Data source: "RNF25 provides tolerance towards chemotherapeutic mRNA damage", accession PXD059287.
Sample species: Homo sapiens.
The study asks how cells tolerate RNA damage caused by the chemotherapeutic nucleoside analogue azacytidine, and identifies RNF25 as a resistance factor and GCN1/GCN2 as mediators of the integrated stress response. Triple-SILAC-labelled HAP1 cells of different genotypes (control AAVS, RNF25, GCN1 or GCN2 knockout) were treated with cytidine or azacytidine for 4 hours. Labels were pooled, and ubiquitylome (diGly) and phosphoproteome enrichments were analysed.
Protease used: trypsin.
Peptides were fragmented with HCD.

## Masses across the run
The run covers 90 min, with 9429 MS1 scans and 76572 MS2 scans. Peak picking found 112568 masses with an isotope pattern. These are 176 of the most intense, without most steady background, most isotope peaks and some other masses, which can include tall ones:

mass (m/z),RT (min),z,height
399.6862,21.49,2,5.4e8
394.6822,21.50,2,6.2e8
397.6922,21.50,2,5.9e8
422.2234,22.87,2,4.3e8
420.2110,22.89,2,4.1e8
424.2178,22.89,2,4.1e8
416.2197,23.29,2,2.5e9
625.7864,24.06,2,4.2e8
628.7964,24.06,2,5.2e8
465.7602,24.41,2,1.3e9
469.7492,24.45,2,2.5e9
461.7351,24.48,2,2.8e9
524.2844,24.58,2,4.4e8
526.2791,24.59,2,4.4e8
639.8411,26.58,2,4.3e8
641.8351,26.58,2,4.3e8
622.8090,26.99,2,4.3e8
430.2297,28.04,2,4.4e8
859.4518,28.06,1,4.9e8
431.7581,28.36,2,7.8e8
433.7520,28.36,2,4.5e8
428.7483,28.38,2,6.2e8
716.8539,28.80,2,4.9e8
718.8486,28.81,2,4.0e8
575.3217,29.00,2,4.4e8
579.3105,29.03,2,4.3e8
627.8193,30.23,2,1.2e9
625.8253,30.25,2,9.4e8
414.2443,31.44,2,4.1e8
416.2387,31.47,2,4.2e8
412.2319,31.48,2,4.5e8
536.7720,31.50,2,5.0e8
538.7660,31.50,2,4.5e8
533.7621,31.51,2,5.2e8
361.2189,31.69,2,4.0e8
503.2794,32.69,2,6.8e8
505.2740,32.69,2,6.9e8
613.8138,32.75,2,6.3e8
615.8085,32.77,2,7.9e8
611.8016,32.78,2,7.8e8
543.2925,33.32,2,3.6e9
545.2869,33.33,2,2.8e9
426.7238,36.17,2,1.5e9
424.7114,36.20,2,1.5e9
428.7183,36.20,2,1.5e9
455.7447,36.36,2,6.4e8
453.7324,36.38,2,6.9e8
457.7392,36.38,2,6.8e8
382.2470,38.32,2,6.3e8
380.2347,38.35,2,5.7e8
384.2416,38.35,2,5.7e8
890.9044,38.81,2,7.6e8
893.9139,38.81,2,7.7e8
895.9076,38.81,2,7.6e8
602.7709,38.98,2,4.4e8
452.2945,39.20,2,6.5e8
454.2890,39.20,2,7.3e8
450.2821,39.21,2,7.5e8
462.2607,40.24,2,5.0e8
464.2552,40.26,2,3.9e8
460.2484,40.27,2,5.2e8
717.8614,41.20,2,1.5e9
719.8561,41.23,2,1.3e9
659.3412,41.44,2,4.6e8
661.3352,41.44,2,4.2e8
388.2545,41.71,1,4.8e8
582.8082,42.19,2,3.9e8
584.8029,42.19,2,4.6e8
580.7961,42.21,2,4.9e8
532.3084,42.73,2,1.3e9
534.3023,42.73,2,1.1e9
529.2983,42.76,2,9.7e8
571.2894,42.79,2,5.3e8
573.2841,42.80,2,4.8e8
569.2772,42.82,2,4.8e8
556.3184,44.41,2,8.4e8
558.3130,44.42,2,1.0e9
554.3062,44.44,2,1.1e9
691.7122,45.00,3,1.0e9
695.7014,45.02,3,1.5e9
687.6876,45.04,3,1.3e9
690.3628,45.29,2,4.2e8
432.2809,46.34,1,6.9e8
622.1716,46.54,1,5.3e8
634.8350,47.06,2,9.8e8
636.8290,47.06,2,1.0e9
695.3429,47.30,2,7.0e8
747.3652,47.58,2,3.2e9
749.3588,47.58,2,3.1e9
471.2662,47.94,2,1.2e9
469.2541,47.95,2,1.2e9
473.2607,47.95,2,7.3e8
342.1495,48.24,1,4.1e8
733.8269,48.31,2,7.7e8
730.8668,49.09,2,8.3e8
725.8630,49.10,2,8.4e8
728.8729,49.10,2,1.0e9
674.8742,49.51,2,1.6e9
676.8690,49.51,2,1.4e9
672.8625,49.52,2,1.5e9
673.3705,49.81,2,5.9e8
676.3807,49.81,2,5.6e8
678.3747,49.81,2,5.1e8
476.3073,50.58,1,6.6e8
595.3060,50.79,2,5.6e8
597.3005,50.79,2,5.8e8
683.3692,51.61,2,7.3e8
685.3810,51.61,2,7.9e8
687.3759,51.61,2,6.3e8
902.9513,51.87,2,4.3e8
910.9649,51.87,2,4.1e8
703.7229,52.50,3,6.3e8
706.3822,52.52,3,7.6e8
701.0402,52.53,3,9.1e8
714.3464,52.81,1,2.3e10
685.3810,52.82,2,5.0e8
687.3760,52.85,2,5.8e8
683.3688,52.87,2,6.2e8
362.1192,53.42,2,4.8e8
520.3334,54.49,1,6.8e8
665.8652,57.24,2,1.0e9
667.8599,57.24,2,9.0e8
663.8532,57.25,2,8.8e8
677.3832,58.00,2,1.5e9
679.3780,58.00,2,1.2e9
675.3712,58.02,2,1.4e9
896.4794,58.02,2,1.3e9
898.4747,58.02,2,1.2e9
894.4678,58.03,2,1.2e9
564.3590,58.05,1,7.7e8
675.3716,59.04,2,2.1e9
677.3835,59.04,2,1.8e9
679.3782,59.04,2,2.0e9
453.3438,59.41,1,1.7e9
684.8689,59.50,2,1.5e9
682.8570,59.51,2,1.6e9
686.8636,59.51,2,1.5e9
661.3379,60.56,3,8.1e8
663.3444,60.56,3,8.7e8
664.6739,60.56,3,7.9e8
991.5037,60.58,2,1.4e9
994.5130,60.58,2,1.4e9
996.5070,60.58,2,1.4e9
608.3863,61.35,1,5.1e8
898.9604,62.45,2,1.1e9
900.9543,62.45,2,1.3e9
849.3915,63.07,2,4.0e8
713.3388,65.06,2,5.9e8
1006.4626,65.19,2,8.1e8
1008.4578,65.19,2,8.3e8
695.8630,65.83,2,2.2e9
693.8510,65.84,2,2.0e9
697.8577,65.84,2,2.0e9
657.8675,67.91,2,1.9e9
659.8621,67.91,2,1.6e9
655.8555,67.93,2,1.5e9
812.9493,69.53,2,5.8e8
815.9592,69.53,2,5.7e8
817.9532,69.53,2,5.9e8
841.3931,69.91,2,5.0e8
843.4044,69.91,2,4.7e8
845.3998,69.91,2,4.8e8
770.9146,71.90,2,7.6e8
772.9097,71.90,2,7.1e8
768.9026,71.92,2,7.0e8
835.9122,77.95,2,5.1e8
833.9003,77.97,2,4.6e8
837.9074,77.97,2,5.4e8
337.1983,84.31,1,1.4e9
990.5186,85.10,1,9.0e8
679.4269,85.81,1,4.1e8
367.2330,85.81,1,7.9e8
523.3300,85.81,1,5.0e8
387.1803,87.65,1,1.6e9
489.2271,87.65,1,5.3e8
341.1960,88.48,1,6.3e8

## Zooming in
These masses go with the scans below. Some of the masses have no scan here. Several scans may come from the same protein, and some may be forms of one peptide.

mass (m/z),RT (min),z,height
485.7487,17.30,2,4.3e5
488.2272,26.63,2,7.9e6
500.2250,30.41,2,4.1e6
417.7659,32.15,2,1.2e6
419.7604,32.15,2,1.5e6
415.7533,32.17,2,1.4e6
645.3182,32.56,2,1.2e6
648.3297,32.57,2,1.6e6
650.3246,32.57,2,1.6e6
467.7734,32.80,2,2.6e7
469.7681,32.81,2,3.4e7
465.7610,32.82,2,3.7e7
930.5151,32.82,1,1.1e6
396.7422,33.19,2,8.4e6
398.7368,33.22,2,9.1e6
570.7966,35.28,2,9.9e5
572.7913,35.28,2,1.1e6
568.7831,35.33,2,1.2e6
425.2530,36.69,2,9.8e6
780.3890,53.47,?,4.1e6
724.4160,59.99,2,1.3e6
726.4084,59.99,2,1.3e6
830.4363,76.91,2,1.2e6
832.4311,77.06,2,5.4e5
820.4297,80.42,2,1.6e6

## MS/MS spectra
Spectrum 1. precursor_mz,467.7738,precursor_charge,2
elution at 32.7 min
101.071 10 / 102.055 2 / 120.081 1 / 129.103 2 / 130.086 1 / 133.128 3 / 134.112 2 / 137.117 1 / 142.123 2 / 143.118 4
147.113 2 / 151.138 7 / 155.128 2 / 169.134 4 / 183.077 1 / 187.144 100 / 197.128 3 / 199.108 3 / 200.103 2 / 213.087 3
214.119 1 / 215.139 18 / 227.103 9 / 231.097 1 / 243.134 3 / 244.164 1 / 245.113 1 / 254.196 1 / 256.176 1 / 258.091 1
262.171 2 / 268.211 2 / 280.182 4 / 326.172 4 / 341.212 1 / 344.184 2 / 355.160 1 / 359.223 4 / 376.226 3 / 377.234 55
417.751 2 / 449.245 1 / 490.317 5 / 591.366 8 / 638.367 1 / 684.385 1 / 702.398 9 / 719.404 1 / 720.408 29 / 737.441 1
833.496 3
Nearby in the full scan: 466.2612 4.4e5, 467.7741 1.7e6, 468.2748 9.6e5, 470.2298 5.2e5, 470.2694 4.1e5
Top candidate: TLETLPEK[+4.0251], probability 0.99
From: Porphobilinogen deaminase (HMBS, P08397)
Fragment ions: 151.138 [y1], 280.182 [y2], 377.234 [y3], 490.317 [y4], 591.366 [y5], 720.408 [y6], 833.496 [y7], 215.139 [b2], 344.184 [b3], 133.128 [y1-H2O], 134.112 [y1-NH3], 262.171 [y2-H2O], 359.223 [y3-H2O], 702.398 [y6-H2O], 197.128 [b2-H2O], 326.172 [b3-H2O], 187.144 [a2], 199.108 [int(PE-CO)], 213.087 [int(ET-H2O)], 227.103 [int(PE)], 231.097 [int(ET)], 243.134 [int(LE)], 102.055 [immonium E]

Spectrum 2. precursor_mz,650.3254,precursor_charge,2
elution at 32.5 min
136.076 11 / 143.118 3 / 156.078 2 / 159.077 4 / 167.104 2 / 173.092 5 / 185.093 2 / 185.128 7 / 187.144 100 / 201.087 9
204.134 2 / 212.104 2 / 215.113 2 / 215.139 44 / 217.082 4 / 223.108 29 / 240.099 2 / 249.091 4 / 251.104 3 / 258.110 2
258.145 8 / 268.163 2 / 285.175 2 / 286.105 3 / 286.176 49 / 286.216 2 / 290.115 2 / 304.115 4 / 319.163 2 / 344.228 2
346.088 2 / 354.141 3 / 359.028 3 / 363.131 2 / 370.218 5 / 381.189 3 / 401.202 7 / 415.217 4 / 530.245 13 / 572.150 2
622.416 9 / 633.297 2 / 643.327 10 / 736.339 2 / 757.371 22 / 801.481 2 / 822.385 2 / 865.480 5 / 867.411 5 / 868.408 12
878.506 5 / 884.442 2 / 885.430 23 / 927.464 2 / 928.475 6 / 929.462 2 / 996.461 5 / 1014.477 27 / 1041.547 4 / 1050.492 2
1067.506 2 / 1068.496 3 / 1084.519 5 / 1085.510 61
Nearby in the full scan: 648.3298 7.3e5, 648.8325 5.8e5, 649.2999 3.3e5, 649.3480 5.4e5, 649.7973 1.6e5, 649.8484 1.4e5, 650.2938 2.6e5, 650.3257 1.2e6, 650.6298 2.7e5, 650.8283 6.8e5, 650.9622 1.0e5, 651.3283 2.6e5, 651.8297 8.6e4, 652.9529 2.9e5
Top candidate: TLAEQNLEDTR[+10.0083], probability 0.99
From: Golgin subfamily A member 1 (GOLGA1, Q92805)
Fragment ions: 185.128 [y1], 401.202 [y3], 530.245 [y4], 643.327 [y5], 757.371 [y6], 885.430 [y7], 1085.510 [y9], 215.139 [b2], 286.176 [b3], 415.217 [b4], 1014.477 [b9], 867.411 [y7-H2O], 868.408 [y7-NH3], 1067.506 [y9-H2O], 268.163 [b3-H2O], 996.461 [b9-H2O], 187.144 [a2], 173.092 [int(AE-CO)], 201.087 [int(AE)], 217.082 [int(DT)], 240.099 [int(EQ-H2O)], 258.110 [int(EQ)]

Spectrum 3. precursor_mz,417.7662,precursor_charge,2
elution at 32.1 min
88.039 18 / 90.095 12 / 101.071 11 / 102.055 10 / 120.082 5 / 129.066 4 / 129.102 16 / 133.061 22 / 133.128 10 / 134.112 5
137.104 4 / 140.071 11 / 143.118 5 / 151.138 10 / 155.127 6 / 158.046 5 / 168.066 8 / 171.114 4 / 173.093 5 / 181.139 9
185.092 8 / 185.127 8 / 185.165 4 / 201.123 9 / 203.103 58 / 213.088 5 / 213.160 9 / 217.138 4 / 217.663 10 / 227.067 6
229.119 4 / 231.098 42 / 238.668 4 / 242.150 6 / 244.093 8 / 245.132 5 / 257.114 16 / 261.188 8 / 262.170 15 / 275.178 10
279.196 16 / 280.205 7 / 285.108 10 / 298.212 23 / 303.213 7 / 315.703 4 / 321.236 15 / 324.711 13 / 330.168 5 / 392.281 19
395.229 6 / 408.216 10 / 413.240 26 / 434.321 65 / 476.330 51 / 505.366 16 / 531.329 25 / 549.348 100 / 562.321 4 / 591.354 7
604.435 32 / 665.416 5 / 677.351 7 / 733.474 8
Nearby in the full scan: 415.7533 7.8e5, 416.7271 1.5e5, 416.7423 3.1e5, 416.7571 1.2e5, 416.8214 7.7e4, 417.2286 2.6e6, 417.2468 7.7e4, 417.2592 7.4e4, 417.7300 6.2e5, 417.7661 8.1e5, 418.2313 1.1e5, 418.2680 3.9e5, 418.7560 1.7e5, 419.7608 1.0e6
Top candidate: TEVLLQK[+4.0251], probability 0.99
From: Golgin subfamily A member 1 (GOLGA1, Q92805)
Fragment ions: 151.138 [y1], 279.196 [y2], 392.281 [y3], 505.366 [y4], 604.435 [y5], 733.474 [y6], 231.098 [b2], 330.168 [b3], 133.128 [y1-H2O], 134.112 [y1-NH3], 261.188 [y2-H2O], 262.170 [y2-NH3], 213.088 [b2-H2O], 203.103 [a2], 101.071 [immonium Q], 102.055 [immonium E]

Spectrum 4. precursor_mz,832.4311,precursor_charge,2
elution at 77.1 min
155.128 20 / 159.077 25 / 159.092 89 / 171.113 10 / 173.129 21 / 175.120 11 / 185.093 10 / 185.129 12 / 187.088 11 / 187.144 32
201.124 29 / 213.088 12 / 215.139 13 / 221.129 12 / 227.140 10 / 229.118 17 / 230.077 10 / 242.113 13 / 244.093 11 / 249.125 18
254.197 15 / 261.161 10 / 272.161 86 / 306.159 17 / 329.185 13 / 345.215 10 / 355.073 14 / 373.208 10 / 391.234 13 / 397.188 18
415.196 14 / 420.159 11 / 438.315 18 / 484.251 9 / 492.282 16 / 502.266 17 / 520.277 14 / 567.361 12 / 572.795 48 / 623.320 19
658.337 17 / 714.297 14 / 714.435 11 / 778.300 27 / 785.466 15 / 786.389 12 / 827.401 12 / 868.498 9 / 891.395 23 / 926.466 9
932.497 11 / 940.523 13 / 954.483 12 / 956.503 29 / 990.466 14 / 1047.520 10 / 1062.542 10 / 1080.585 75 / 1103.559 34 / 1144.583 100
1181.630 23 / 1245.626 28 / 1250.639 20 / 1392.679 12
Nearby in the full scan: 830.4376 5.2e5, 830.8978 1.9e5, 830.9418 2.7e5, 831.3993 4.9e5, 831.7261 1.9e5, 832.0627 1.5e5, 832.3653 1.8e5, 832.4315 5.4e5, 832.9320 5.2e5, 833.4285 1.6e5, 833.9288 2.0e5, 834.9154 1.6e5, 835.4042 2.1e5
Top candidate: TGLFTPDM[+15.9949]AFEAIVK[+8.0142], probability 0.99
From: Dynamin-3 (DNM3, Q9UQ16) (or a close relative)
Fragment ions: 155.128 [y1], 254.197 [y2], 438.315 [y4], 567.361 [y5], 714.435 [y6], 785.466 [y7], 932.497 [y8], 1047.520 [y9], 1144.583 [y10], 572.795 [y10²⁺], 1245.626 [y11], 623.320 [y11²⁺], 159.077 [b2], 272.161 [b3], 520.277 [b5], 868.498 [y8-CH4SO], 1080.585 [y10-CH4SO], 1181.630 [y11-CH4SO], 502.266 [b5-H2O], 492.282 [a5]

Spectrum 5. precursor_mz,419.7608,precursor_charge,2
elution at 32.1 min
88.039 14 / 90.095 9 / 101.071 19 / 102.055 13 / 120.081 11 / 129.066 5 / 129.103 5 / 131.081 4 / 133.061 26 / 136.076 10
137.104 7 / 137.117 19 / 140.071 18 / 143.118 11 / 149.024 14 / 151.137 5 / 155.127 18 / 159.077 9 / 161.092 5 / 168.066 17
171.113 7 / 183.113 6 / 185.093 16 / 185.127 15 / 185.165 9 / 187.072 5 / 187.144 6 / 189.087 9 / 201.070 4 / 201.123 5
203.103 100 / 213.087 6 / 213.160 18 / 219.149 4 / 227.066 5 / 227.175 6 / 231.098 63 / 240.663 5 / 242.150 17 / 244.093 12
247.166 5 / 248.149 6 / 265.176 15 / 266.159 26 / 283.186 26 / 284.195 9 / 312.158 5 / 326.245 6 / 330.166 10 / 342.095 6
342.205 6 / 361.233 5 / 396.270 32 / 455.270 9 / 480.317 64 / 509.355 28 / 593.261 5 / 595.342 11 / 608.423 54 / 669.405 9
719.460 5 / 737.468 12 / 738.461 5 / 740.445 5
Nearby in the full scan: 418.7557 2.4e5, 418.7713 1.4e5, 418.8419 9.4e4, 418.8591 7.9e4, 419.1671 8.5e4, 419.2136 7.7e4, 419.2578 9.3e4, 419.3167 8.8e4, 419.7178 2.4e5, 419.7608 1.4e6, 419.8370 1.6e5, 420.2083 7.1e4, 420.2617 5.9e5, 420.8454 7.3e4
Compared with scan 3, this peptide measures about 3.99 Da heavier. Recurring here: that scan's b2 and b3. Moved by the same mass: scan 3's y1 to 155.127, y2 to 283.186, y3 to 396.270, y4 to 509.355, y5 to 608.423.
Top candidate: TEVLLQK[+8.0142], probability 0.99
From: Golgin subfamily A member 1 (GOLGA1, Q92805)
Fragment ions: 155.127 [y1], 283.186 [y2], 396.270 [y3], 509.355 [y4], 608.423 [y5], 737.468 [y6], 231.098 [b2], 330.166 [b3], 137.117 [y1-H2O], 265.176 [y2-H2O], 266.159 [y2-NH3], 719.460 [y6-H2O], 213.087 [b2-H2O], 312.158 [b3-H2O], 203.103 [a2], 185.165 [int(VL-CO)], 213.160 [int(VL)], 227.175 [int(LL)], 242.150 [int(LQ)], 326.245 [int(VLL)], 342.205 [int(EVL)], 101.071 [immonium Q], 102.055 [immonium E]

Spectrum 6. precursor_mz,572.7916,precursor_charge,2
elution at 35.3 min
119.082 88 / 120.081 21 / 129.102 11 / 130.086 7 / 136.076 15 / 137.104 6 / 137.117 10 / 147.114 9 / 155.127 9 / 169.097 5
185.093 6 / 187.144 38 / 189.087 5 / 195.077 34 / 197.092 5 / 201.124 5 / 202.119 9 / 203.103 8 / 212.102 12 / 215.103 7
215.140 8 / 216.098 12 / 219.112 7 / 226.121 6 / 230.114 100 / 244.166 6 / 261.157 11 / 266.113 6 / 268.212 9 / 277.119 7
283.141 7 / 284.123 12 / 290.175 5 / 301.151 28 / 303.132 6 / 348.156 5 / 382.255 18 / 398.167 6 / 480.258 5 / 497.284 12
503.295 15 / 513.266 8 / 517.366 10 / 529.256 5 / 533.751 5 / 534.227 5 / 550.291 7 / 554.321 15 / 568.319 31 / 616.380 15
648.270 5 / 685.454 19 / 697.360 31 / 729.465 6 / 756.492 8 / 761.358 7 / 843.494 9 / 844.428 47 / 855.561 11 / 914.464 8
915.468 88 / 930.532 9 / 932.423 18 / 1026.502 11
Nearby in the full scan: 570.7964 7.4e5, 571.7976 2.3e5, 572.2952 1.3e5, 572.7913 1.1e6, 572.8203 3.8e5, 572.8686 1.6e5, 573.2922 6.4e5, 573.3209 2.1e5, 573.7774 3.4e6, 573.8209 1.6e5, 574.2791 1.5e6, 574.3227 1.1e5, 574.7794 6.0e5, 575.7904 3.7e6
Top candidate: TQAFEADNLK[+8.0142], probability 0.99
From: Rho-associated protein kinase 1 (ROCK1, Q13464)
Fragment ions: 155.127 [y1], 268.212 [y2], 382.255 [y3], 497.284 [y4], 568.319 [y5], 697.360 [y6], 844.428 [y7], 915.468 [y8], 230.114 [b2], 301.151 [b3], 137.117 [y1-H2O], 480.258 [y4-NH3], 1026.502 [y9-NH3], 513.266 [y9-H2O²⁺], 212.102 [b2-H2O], 283.141 [b3-H2O], 284.123 [b3-NH3], 202.119 [a2], 219.112 [int(AF)], 277.119 [int(FE)], 348.156 [int(AFE)], 120.081 [immonium F]

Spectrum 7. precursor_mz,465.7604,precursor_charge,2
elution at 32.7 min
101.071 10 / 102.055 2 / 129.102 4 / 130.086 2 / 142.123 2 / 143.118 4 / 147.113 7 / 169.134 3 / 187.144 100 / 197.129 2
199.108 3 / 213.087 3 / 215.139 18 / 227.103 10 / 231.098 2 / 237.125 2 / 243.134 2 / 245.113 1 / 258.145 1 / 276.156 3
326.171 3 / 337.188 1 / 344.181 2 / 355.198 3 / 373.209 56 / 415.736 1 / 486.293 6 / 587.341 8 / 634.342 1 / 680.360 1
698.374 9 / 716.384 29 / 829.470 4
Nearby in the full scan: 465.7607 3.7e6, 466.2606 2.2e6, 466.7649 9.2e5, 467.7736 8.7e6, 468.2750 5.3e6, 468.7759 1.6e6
Against scan 1, this peptide measures about 4.03 Da lighter. Recurring here: scan 1's b2 and b3. Moved by the same mass: that scan's y1 to 147.113, y2 to 276.156, y3 to 373.209, y4 to 486.293, y5 to 587.341.
Top candidate: TLETLPEK, probability 0.99
From: Porphobilinogen deaminase (HMBS, P08397)
Fragment ions: 147.113 [y1], 276.156 [y2], 373.209 [y3], 486.293 [y4], 587.341 [y5], 716.384 [y6], 829.470 [y7], 215.139 [b2], 344.181 [b3], 129.102 [y1-H2O], 130.086 [y1-NH3], 258.145 [y2-H2O], 355.198 [y3-H2O], 698.374 [y6-H2O], 197.129 [b2-H2O], 326.171 [b3-H2O], 187.144 [a2], 199.108 [int(PE-CO)], 213.087 [int(ET-H2O)], 227.103 [int(PE)], 231.098 [int(ET)], 243.134 [int(LE)], 102.055 [immonium E]

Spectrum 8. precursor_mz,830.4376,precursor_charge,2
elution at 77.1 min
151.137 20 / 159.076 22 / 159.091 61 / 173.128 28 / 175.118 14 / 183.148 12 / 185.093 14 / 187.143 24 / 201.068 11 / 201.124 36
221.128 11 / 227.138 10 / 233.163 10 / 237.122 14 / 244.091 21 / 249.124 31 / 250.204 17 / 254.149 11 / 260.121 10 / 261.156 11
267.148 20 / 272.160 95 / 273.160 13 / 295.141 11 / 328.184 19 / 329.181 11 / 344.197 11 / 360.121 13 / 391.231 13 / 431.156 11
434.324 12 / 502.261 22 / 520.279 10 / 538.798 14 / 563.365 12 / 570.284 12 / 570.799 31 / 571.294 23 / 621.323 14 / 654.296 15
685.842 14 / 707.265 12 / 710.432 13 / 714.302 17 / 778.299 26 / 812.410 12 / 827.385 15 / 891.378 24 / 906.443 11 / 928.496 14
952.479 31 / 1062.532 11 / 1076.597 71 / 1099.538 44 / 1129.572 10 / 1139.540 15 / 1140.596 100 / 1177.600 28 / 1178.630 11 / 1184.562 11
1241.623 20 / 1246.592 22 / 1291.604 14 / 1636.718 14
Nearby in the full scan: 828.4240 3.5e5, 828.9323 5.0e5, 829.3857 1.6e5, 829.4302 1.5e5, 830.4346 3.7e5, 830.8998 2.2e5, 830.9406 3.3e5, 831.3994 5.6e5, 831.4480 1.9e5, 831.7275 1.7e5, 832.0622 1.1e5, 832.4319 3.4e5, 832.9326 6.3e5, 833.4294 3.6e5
Relative to scan 4, this peptide measures about 3.99 Da lighter. Shared peaks include scan 4's b2, b3 and b5. Shifted by that mass: that scan's y1 to 151.137, y2 to 250.204, y4 to 434.324, y5 to 563.365, y6 to 710.432.
Top candidate: TGLFTPDM[+15.9949]AFEAIVK[+4.0251], probability 0.99
From: Dynamin-3 (DNM3, Q9UQ16) (or a close relative)
Fragment ions: 151.137 [y1], 250.204 [y2], 434.324 [y4], 563.365 [y5], 710.432 [y6], 928.496 [y8], 1140.596 [y10], 570.799 [y10²⁺], 1241.623 [y11], 621.323 [y11²⁺], 159.076 [b2], 272.160 [b3], 520.279 [b5], 538.798 [y10-CH4SO²⁺], 685.842 [y12-H2O²⁺], 254.149 [b3-H2O], 502.261 [b5-H2O], 360.121 [int(PDM[+15.9949])], 431.156 [int(PDM[+15.9949]A)], 707.265 [int(PDM[+15.9949]AFE)]

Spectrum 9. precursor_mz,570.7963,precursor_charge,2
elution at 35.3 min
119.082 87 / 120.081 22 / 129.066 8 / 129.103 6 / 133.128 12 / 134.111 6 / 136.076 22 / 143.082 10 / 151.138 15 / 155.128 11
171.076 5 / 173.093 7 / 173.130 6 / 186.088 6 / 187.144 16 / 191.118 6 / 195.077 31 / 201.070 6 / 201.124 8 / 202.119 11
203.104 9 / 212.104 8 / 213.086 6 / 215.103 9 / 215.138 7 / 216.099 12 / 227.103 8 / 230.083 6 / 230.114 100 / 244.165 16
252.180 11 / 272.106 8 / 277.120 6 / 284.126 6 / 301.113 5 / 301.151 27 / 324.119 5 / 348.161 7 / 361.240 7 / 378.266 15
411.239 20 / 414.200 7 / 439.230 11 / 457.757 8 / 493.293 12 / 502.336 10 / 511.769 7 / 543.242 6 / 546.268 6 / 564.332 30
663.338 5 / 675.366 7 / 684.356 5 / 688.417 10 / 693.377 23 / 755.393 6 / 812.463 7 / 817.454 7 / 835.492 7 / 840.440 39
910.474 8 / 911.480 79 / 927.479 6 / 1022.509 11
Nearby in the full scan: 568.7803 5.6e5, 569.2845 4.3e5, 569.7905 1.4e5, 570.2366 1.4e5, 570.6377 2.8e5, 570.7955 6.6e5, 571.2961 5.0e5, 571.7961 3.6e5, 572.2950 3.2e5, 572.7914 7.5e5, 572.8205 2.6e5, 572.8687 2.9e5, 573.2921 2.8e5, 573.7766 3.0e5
Against scan 6, this peptide measures about 3.99 Da lighter. Shared peaks include scan 6's b2 and b3. Shifted by that mass: that scan's y1 to 151.138, y3 to 378.266, y4 to 493.293, y5 to 564.332, y6 to 693.377.
Top candidate: TQAFEADNLK[+4.0251], probability 0.99
From: Rho-associated protein kinase 1 (ROCK1, Q13464)
Fragment ions: 151.138 [y1], 378.266 [y3], 493.293 [y4], 564.332 [y5], 693.377 [y6], 840.440 [y7], 911.480 [y8], 230.114 [b2], 301.151 [b3], 133.128 [y1-H2O], 134.111 [y1-NH3], 361.240 [y3-NH3], 675.366 [y6-H2O], 1022.509 [y9-NH3], 212.104 [b2-H2O], 213.086 [b2-NH3], 284.126 [b3-NH3], 202.119 [a2], 277.120 [int(FE)], 301.113 [int(ADN)], 414.200 [int(ADNL)], 120.081 [immonium F]

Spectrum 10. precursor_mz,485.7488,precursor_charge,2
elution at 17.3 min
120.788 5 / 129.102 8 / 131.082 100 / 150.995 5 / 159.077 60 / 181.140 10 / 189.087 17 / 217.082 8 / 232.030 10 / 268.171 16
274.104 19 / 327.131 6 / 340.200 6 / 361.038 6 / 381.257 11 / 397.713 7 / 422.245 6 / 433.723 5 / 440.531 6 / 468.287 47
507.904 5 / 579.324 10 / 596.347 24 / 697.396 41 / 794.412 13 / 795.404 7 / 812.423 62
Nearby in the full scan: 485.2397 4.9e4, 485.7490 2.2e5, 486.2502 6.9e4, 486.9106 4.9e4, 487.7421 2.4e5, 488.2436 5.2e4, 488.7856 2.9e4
Top candidate: SADTQSISR[+6.0201], probability 0.99
From: Glycerol-3-phosphate dehydrogenase, mitochondrial (GPD2, P43304)
Fragment ions: 181.140 [y1], 268.171 [y2], 381.257 [y3], 468.287 [y4], 596.347 [y5], 697.396 [y6], 812.423 [y7], 159.077 [b2], 274.104 [b3], 579.324 [y5-NH3], 340.200 [y6-H2O²⁺], 794.412 [y7-H2O], 795.404 [y7-NH3], 397.713 [y7-H2O²⁺], 433.723 [y8-NH3²⁺], 131.082 [a2], 189.087 [int(DT-CO)], 217.082 [int(DT)]

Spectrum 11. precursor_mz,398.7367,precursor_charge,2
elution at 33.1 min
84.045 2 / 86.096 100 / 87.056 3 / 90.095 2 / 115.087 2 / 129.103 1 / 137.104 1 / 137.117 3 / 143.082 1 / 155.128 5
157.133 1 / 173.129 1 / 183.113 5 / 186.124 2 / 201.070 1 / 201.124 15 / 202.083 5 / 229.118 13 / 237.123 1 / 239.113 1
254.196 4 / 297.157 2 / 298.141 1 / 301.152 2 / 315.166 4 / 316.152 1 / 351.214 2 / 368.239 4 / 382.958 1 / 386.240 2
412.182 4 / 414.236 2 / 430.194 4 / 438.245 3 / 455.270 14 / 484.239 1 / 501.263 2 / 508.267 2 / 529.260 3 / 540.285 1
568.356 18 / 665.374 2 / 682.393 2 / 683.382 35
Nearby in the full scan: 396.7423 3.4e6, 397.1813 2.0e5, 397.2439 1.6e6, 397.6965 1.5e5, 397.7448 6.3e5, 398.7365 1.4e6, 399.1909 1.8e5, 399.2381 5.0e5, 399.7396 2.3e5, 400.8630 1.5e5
Top candidate: IDISNVK[+8.0142], probability 0.50; or LDISNVK[+8.0142], probability 0.50
The sequence fits with Ile and with Leu.
From: ATP-dependent RNA helicase DDX3X (DDX3X, O00571) (or a close relative)
Fragment ions, taking the likeliest candidate: 155.128 [y1], 254.196 [y2], 368.239 [y3], 455.270 [y4], 568.356 [y5], 683.382 [y6], 229.118 [b2], 137.117 [y1-H2O], 351.214 [y3-NH3], 438.245 [y4-NH3], 665.374 [y6-H2O], 201.124 [a2], 202.083 [int(SN)], 297.157 [int(ISN-H2O)], 298.141 [int(DIS-H2O)], 301.152 [int(SNV)], 315.166 [int(ISN)], 316.152 [int(DIS)], 414.236 [int(ISNV)], 430.194 [int(DISN)], 86.096 [immonium L/I], 87.056 [immonium N]

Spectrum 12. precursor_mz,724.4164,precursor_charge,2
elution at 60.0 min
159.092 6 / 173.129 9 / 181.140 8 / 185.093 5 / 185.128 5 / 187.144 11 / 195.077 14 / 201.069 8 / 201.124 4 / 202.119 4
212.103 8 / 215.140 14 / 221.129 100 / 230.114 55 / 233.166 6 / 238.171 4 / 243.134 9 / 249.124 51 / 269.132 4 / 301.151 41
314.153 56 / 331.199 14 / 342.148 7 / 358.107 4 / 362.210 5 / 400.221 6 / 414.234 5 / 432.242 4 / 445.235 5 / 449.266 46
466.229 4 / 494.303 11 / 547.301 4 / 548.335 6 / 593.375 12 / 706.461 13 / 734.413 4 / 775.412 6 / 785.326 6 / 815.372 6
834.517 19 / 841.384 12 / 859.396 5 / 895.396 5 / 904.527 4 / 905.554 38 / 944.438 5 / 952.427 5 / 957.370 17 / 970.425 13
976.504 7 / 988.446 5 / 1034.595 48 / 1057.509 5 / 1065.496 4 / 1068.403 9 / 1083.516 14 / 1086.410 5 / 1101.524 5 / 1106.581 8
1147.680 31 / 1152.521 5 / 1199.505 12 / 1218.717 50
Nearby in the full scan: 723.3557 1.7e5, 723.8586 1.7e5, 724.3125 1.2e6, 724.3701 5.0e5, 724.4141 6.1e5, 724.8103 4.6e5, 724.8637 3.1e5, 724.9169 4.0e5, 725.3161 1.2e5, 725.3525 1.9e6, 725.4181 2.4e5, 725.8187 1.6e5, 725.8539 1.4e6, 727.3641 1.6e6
Top candidate: TQALEAQIVALER[+6.0201], probability 0.99
From: Golgin subfamily A member 1 (GOLGA1, Q92805)
Fragment ions: 181.140 [y1], 494.303 [y4], 593.375 [y5], 706.461 [y6], 834.517 [y7], 905.554 [y8], 1034.595 [y9], 1147.680 [y10], 1218.717 [y11], 230.114 [b2], 301.151 [b3], 414.234 [b4], 212.103 [b2-H2O], 202.119 [a2]

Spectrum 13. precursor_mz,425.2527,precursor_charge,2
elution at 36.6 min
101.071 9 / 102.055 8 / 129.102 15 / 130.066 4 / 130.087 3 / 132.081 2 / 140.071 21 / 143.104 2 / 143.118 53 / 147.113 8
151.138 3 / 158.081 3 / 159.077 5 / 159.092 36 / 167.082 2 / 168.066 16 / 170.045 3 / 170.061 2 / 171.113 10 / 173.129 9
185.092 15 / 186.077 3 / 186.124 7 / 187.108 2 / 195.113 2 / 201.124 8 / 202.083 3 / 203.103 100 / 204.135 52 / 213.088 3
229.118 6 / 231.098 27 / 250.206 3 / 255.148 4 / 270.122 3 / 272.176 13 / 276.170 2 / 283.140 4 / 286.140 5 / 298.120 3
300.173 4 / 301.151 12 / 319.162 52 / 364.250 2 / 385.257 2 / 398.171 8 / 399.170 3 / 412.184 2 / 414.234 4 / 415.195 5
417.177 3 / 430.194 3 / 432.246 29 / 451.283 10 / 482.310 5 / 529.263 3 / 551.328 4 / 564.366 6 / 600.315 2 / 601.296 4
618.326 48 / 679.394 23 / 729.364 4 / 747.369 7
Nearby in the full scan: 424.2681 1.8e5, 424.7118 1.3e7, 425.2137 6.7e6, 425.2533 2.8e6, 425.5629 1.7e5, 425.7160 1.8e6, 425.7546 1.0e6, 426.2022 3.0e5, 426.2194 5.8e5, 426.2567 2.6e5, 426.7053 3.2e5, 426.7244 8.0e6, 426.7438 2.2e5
Top candidate: GLDISNVK[+4.0251], probability 0.80; or another sequence or form, probability 0.20
From: ATP-dependent RNA helicase DDX3X (DDX3X, O00571), if the peptide is right
Fragment ions: 151.138 [y1], 250.206 [y2], 364.250 [y3], 451.283 [y4], 564.366 [y5], 679.394 [y6], 171.113 [b2], 286.140 [b3], 143.118 [a2]

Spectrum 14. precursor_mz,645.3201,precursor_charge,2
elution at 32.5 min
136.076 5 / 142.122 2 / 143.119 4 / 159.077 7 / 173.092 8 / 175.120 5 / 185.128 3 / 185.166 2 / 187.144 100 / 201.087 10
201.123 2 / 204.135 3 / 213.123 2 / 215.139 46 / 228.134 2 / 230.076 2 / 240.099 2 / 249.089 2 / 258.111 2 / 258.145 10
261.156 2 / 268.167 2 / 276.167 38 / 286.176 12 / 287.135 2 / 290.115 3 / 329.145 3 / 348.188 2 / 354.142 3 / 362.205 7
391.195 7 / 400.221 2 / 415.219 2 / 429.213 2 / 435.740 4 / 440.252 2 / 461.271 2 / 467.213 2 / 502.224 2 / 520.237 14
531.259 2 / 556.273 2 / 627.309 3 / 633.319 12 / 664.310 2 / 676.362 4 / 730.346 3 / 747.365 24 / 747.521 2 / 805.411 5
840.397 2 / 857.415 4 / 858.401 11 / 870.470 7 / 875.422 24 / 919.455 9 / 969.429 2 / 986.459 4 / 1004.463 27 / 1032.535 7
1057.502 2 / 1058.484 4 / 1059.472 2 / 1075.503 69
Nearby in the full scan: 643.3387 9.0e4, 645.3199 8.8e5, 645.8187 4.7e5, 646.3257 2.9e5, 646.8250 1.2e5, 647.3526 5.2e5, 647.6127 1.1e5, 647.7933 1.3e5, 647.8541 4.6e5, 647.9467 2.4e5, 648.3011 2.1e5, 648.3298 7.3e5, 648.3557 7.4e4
Relative to scan 2, this peptide measures about 10.01 Da lighter. Shared peaks include scan 2's b2, b3 and b4. Moved by the same mass: scan 2's y1 to 175.120, y3 to 391.195, y4 to 520.237, y5 to 633.319, y6 to 747.365.
Top candidate: TLAEQNLEDTR, probability 0.99
From: Golgin subfamily A member 1 (GOLGA1, Q92805)
Fragment ions: 175.120 [y1], 276.167 [y2], 391.195 [y3], 520.237 [y4], 633.319 [y5], 747.365 [y6], 875.422 [y7], 1004.463 [y8], 1075.503 [y9], 215.139 [b2], 286.176 [b3], 415.219 [b4], 502.224 [y4-H2O], 857.415 [y7-H2O], 858.401 [y7-NH3], 429.213 [y7-H2O²⁺], 986.459 [y8-H2O], 1057.502 [y9-H2O], 1058.484 [y9-NH3], 268.167 [b3-H2O], 187.144 [a2], 173.092 [int(AE-CO)], 185.128 [int(LA)], 201.087 [int(AE)], 228.134 [int(NL)], 240.099 [int(EQ-H2O)], 258.111 [int(EQ)], 329.145 [int(AEQ)]
Probably mixed in: TGVLNENTVSAGK, charge 2, m/z 645.34; its peaks: 159.077 [b2], 204.135 [y2], 258.145 [b3], 362.205 [y4], 461.271 [y5], 676.362 [y7], 805.411 [y8], 919.455 [y9], 1032.535 [y10]

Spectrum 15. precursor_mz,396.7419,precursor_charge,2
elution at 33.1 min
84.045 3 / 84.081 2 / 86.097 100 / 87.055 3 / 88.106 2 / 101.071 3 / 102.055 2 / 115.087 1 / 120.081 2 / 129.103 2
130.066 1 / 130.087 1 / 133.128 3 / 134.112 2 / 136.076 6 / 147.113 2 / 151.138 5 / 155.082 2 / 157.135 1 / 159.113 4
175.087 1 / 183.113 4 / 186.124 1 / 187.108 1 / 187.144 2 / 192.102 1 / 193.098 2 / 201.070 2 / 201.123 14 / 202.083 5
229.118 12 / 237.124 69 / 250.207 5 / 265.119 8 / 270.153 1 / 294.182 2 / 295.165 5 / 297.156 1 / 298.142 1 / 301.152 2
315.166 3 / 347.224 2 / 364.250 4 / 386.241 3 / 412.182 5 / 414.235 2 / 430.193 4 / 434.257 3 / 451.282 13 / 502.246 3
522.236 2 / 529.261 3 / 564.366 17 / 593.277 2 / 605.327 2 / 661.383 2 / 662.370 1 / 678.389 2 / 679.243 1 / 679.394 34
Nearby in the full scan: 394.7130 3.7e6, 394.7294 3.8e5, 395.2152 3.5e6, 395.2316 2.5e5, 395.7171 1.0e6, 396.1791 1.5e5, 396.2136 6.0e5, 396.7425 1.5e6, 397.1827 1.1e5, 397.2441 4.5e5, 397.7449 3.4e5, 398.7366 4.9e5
Top candidate: IDISNVK[+4.0251], probability 0.50; or LDISNVK[+4.0251], probability 0.50
The sequence fits with Ile and with Leu.
From: ATP-dependent RNA helicase DDX3X (DDX3X, O00571) (or a close relative)
Fragment ions, taking the likeliest candidate: 151.138 [y1], 250.207 [y2], 364.250 [y3], 451.282 [y4], 564.366 [y5], 679.394 [y6], 229.118 [b2], 133.128 [y1-H2O], 134.112 [y1-NH3], 347.224 [y3-NH3], 434.257 [y4-NH3], 661.383 [y6-H2O], 662.370 [y6-NH3], 201.123 [a2], 202.083 [int(SN)], 297.156 [int(ISN-H2O)], 301.152 [int(SNV)], 315.166 [int(ISN)], 414.235 [int(ISNV)], 430.193 [int(DISN)], 86.097 [immonium L/I], 87.055 [immonium N]

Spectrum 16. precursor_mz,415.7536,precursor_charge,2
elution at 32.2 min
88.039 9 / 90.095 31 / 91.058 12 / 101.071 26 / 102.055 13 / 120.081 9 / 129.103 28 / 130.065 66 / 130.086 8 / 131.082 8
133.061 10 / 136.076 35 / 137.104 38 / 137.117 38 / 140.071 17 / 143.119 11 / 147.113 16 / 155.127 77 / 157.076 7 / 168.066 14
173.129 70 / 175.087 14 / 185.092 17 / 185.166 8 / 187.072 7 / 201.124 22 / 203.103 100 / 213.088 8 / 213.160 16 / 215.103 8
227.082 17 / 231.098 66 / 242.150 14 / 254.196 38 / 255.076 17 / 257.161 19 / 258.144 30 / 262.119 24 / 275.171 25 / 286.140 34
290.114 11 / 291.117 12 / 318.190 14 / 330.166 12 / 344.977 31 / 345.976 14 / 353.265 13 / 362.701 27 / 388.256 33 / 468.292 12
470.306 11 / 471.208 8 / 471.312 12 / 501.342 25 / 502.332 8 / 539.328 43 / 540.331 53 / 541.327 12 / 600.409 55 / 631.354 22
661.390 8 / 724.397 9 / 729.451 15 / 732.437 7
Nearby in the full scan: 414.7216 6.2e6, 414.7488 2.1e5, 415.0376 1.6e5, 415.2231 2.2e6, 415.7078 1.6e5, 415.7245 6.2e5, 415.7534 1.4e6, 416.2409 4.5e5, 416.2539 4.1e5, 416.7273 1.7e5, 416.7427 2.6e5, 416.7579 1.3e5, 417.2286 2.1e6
Relative to scan 3, the neutral mass is about 4.03 Da lighter. Recurring here: that scan's b2 and b3. Shifted by that mass: scan 3's y1 to 147.113, y2 to 275.171, y3 to 388.256, y4 to 501.342, y5 to 600.409.
Top candidate: TEVLLQK, probability 0.99
From: Golgin subfamily A member 1 (GOLGA1, Q92805)
Fragment ions: 147.113 [y1], 275.171 [y2], 388.256 [y3], 501.342 [y4], 600.409 [y5], 729.451 [y6], 231.098 [b2], 330.166 [b3], 129.103 [y1-H2O], 130.086 [y1-NH3], 257.161 [y2-H2O], 258.144 [y2-NH3], 213.088 [b2-H2O], 203.103 [a2], 101.071 [immonium Q], 102.055 [immonium E]

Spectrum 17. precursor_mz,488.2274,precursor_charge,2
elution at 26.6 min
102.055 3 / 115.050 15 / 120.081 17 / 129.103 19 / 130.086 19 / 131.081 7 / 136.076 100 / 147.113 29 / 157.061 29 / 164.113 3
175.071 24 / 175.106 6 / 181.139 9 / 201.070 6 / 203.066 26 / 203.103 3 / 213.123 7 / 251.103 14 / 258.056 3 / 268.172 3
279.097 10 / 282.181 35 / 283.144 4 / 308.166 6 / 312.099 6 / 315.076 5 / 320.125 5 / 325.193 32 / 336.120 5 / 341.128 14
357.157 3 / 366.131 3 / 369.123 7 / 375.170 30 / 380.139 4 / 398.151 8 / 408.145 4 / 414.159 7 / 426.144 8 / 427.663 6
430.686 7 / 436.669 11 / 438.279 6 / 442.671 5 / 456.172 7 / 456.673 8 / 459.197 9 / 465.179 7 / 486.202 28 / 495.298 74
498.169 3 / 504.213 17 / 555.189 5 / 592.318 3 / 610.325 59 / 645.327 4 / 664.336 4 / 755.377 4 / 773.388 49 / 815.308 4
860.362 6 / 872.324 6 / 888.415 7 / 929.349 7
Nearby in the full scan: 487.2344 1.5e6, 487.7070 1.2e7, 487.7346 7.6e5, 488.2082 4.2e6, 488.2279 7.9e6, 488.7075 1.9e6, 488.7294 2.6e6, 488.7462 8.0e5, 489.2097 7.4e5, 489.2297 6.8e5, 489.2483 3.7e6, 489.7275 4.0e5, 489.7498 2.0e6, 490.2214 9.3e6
Top candidate: SDYDGIGSR[+6.0201], probability 0.99
From: ATP-dependent RNA helicase DDX3X (DDX3X, O00571)
Fragment ions: 181.139 [y1], 268.172 [y2], 325.193 [y3], 438.279 [y4], 495.298 [y5], 610.325 [y6], 773.388 [y7], 888.415 [y8], 203.066 [b2], 366.131 [b3], 164.113 [y1-NH3], 308.166 [y3-NH3], 592.318 [y6-H2O], 755.377 [y7-H2O], 175.071 [a2], 251.103 [int(DY-CO)], 279.097 [int(DY)], 336.120 [int(YDG)], 136.076 [immonium Y]

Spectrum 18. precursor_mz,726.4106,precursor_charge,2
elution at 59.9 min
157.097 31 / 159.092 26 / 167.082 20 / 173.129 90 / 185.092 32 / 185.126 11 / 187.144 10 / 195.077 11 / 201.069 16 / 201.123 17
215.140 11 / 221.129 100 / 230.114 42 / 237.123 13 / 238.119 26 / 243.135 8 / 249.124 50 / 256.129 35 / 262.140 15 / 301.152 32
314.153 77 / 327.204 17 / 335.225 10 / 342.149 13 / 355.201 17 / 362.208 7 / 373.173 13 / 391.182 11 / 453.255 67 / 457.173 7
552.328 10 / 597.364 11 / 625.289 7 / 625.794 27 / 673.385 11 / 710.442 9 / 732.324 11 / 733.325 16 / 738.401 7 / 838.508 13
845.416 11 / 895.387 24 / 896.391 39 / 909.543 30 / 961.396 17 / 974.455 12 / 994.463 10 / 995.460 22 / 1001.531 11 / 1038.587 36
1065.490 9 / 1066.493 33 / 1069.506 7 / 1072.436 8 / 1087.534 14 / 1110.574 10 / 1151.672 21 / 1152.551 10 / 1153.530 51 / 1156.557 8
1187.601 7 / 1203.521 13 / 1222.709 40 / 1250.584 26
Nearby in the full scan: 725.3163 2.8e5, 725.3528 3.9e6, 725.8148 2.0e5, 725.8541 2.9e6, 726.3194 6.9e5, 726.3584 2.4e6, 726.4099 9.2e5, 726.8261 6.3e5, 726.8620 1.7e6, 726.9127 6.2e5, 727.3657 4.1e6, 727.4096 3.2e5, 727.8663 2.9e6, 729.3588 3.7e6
Relative to scan 12, this peptide measures about 3.99 Da heavier. The peaks in common include scan 12's b2 and b3. Moved by the same mass: that scan's y1 to 185.126, y5 to 597.364, y6 to 710.442, y7 to 838.508, y8 to 909.543.
Top candidate: TQALEAQIVALER[+10.0083], probability 0.99
From: Golgin subfamily A member 1 (GOLGA1, Q92805)
Fragment ions: 185.126 [y1], 597.364 [y5], 710.442 [y6], 838.508 [y7], 909.543 [y8], 1038.587 [y9], 1151.672 [y10], 1222.709 [y11], 230.114 [b2], 301.152 [b3]

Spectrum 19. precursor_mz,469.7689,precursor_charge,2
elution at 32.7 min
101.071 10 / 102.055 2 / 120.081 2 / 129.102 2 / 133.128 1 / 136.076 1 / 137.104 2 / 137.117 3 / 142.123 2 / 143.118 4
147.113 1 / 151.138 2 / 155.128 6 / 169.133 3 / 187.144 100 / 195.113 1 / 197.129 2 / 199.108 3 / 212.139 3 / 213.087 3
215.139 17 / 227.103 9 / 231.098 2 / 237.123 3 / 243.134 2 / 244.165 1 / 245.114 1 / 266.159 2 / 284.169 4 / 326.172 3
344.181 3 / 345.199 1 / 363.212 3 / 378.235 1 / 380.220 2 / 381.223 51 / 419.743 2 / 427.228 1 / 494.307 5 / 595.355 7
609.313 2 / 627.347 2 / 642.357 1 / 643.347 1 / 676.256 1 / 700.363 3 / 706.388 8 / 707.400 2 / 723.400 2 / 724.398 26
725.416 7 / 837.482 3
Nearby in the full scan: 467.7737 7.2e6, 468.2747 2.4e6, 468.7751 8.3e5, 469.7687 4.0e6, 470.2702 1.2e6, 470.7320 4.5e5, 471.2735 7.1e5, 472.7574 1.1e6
Compared with scan 7, the neutral mass is about 8.02 Da heavier. Recurring here: that scan's b2 and b3. Moved by the same mass: scan 7's y1 to 155.128, y2 to 284.169, y3 to 381.223, y4 to 494.307, y5 to 595.355.
Top candidate: TLETLPEK[+8.0142], probability 0.99
From: Porphobilinogen deaminase (HMBS, P08397)
Fragment ions: 155.128 [y1], 284.169 [y2], 381.223 [y3], 494.307 [y4], 595.355 [y5], 724.398 [y6], 837.482 [y7], 215.139 [b2], 344.181 [b3], 137.117 [y1-H2O], 266.159 [y2-H2O], 363.212 [y3-H2O], 706.388 [y6-H2O], 197.129 [b2-H2O], 326.172 [b3-H2O], 187.144 [a2], 199.108 [int(PE-CO)], 213.087 [int(ET-H2O)], 227.103 [int(PE)], 231.098 [int(ET)], 243.134 [int(LE)], 102.055 [immonium E]

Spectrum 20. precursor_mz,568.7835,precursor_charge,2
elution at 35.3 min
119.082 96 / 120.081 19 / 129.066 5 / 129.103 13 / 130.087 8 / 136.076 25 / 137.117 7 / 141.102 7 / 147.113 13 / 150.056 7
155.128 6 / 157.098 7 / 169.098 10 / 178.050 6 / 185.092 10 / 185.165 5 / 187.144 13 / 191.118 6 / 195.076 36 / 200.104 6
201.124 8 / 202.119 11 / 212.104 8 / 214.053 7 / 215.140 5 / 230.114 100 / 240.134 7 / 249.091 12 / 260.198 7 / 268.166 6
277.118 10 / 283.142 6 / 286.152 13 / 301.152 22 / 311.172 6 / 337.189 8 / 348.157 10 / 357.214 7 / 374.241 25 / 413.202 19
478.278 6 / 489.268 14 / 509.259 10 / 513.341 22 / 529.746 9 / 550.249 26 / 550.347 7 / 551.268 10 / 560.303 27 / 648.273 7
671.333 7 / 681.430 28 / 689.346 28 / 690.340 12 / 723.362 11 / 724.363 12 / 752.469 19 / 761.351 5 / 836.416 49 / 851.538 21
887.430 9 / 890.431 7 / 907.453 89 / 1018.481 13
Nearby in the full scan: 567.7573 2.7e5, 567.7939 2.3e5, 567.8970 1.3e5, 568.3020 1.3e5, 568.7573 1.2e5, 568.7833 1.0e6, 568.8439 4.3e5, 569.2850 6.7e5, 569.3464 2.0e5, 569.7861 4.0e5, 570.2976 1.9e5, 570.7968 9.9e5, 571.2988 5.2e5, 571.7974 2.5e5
Against scan 9, this peptide measures about 4.03 Da lighter. Recurring here: that scan's b2 and b3. Shifted by that mass: scan 9's y1 to 147.113, y3 to 374.241, y4 to 489.268, y5 to 560.303, y6 to 689.346.
Top candidate: TQAFEADNLK, probability 0.99
From: Rho-associated protein kinase 1 (ROCK1, Q13464)
Fragment ions: 147.113 [y1], 260.198 [y2], 374.241 [y3], 489.268 [y4], 560.303 [y5], 689.346 [y6], 836.416 [y7], 907.453 [y8], 230.114 [b2], 301.152 [b3], 129.103 [y1-H2O], 130.087 [y1-NH3], 357.214 [y3-NH3], 671.333 [y6-H2O], 890.431 [y8-NH3], 1018.481 [y9-NH3], 509.259 [y9-H2O²⁺], 212.104 [b2-H2O], 283.142 [b3-H2O], 202.119 [a2], 200.104 [int(QA)], 277.118 [int(FE)], 348.157 [int(AFE)], 120.081 [immonium F]

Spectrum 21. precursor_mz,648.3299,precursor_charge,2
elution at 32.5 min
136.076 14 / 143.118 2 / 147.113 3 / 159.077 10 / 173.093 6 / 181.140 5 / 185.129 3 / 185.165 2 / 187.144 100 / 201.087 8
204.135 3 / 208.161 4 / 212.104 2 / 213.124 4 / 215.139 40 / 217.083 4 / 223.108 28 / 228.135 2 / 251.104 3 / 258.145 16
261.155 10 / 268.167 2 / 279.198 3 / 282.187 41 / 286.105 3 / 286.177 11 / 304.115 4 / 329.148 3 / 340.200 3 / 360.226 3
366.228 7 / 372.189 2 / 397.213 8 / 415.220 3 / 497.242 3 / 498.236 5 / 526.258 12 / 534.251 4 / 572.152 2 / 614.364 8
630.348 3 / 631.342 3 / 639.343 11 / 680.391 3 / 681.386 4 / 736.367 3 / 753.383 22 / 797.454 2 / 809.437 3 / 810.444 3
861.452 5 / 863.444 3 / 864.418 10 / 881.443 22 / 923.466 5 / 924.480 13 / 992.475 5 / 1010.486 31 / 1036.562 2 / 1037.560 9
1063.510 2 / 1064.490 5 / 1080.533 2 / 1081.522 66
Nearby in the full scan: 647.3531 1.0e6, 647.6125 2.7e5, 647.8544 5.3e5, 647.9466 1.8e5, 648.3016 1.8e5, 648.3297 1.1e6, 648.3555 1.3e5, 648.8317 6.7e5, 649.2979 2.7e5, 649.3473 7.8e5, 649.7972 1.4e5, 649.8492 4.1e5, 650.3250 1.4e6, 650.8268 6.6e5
Compared with scan 14, the neutral mass is about 6.02 Da heavier. Shared peaks include that scan's b2, b3 and b4. Moved by the same mass: scan 14's y1 to 181.140, y2 to 282.187, y3 to 397.213, y4 to 526.258, y5 to 639.343.
Top candidate: TLAEQNLEDTR[+6.0201], probability 0.99
From: Golgin subfamily A member 1 (GOLGA1, Q92805)
Fragment ions: 181.140 [y1], 282.187 [y2], 397.213 [y3], 526.258 [y4], 639.343 [y5], 753.383 [y6], 881.443 [y7], 1010.486 [y8], 1081.522 [y9], 215.139 [b2], 286.177 [b3], 415.220 [b4], 864.418 [y7-NH3], 992.475 [y8-H2O], 1063.510 [y9-H2O], 1064.490 [y9-NH3], 268.167 [b3-H2O], 187.144 [a2], 173.093 [int(AE-CO)], 185.129 [int(LA)], 201.087 [int(AE)], 217.083 [int(DT)], 228.135 [int(NL)], 329.148 [int(AEQ)]

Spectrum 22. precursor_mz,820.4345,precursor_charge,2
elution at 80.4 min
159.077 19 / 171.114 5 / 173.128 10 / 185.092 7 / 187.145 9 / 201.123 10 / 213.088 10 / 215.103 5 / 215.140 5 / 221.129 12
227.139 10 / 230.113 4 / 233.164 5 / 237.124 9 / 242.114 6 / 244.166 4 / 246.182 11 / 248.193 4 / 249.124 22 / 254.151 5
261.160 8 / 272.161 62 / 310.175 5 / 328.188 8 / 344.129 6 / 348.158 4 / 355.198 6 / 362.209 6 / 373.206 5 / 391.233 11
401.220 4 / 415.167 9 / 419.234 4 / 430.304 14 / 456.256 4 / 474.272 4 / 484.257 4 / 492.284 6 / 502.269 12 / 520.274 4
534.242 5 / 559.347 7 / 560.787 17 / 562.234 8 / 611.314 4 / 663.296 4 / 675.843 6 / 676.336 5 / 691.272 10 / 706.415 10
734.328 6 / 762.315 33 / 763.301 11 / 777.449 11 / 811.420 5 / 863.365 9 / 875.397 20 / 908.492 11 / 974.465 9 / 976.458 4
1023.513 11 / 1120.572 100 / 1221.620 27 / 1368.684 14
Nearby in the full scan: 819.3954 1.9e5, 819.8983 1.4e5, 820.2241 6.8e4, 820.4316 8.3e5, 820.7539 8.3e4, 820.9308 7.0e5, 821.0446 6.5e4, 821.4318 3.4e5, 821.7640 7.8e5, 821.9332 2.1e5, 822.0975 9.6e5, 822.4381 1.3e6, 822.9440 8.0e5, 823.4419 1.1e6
Compared with scan 8, this peptide measures about 20.01 Da lighter. Shared peaks include scan 8's b2, b3 and b5. Moved by the same mass, divided by the ion's charge: that scan's y8 to 908.492, y10 to 1120.572, y10²⁺ to 560.787, y11 to 1221.620, y11²⁺ to 611.314.
Top candidate: TGLFTPDMAFEAIVK, probability 0.90
From: Dynamin-3 (DNM3, Q9UQ16) (or a close relative)
Fragment ions: 246.182 [y2], 430.304 [y4], 559.347 [y5], 706.415 [y6], 777.449 [y7], 908.492 [y8], 1023.513 [y9], 1120.572 [y10], 560.787 [y10²⁺], 1221.620 [y11], 611.314 [y11²⁺], 1368.684 [y12], 159.077 [b2], 272.161 [b3], 419.234 [b4], 520.274 [b5], 675.843 [y12-H2O²⁺], 676.336 [y12-NH3²⁺], 254.151 [b3-H2O], 401.220 [b4-H2O], 502.269 [b5-H2O], 244.166 [a3], 391.233 [a4], 492.284 [a5], 811.420 [prec-H2O²⁺], 171.114 [int(GL)], 185.092 [int(PD-CO)], 213.088 [int(PD)], 221.129 [int(FT-CO)], 233.164 [int(LF-CO)], 249.124 [int(FT)], 261.160 [int(LF)], 344.129 [int(PDM)], 348.158 [int(AFE)], 362.209 [int(LFT)], 415.167 [int(PDMA)], 562.234 [int(PDMAF)], 691.272 [int(PDMAFE)]

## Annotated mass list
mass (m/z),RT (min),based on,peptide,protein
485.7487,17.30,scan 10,SADTQSISR[+6.0201],GPD2
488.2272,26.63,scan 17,SDYDGIGSR[+6.0201],DDX3X
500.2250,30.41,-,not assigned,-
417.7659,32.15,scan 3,TEVLLQK[+4.0251],GOLGA1
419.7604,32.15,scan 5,TEVLLQK[+8.0142],GOLGA1
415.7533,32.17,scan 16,TEVLLQK,GOLGA1
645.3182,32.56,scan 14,TLAEQNLEDTR,GOLGA1
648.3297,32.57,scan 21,TLAEQNLEDTR[+6.0201],GOLGA1
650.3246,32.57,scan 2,TLAEQNLEDTR[+10.0083],GOLGA1
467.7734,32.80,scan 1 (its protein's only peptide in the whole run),TLETLPEK[+4.0251],HMBS (rests on one peptide)
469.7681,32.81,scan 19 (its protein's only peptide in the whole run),TLETLPEK[+8.0142],HMBS (rests on one peptide)
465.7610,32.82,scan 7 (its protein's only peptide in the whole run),TLETLPEK,HMBS (rests on one peptide)
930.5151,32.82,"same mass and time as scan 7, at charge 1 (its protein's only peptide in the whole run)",TLETLPEK,HMBS (rests on one peptide)
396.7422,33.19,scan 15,IDISNVK[+4.0251] (I or L uncertain),DDX3X (or a close relative)
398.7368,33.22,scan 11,IDISNVK[+8.0142] (I or L uncertain),DDX3X (or a close relative)
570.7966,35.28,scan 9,TQAFEADNLK[+4.0251],ROCK1
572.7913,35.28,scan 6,TQAFEADNLK[+8.0142],ROCK1
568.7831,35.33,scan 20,TQAFEADNLK,ROCK1
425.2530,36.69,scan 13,GLDISNVK[+4.0251] (uncertain),"DDX3X, if the peptide is right"
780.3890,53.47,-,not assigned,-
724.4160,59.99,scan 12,TQALEAQIVALER[+6.0201],GOLGA1
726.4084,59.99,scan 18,TQALEAQIVALER[+10.0083],GOLGA1
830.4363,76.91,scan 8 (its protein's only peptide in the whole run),TGLFTPDM[+15.9949]AFEAIVK[+4.0251],DNM3 (or a close relative) (rests on one peptide)
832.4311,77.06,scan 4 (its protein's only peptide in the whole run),TGLFTPDM[+15.9949]AFEAIVK[+8.0142],DNM3 (or a close relative) (rests on one peptide)
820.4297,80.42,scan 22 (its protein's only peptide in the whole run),TGLFTPDMAFEAIVK,DNM3 (or a close relative) (rests on one peptide)

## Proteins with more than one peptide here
- Scans 2, 3, 5, 12, 14, 16, 18 and 21: 3 peptides of Golgin subfamily A member 1 (GOLGA1, Q92805). These scans cover residues 325-335, 412-424 and 518-524 of its 767 residues.
- Scans 11, 15 and 17: 2 peptides of ATP-dependent RNA helicase DDX3X (DDX3X, O00571). These scans cover residues 102-110 and 505-511 of its 662 residues. 1 of the peptides could also come from a close relative. Scan 13 may belong here too.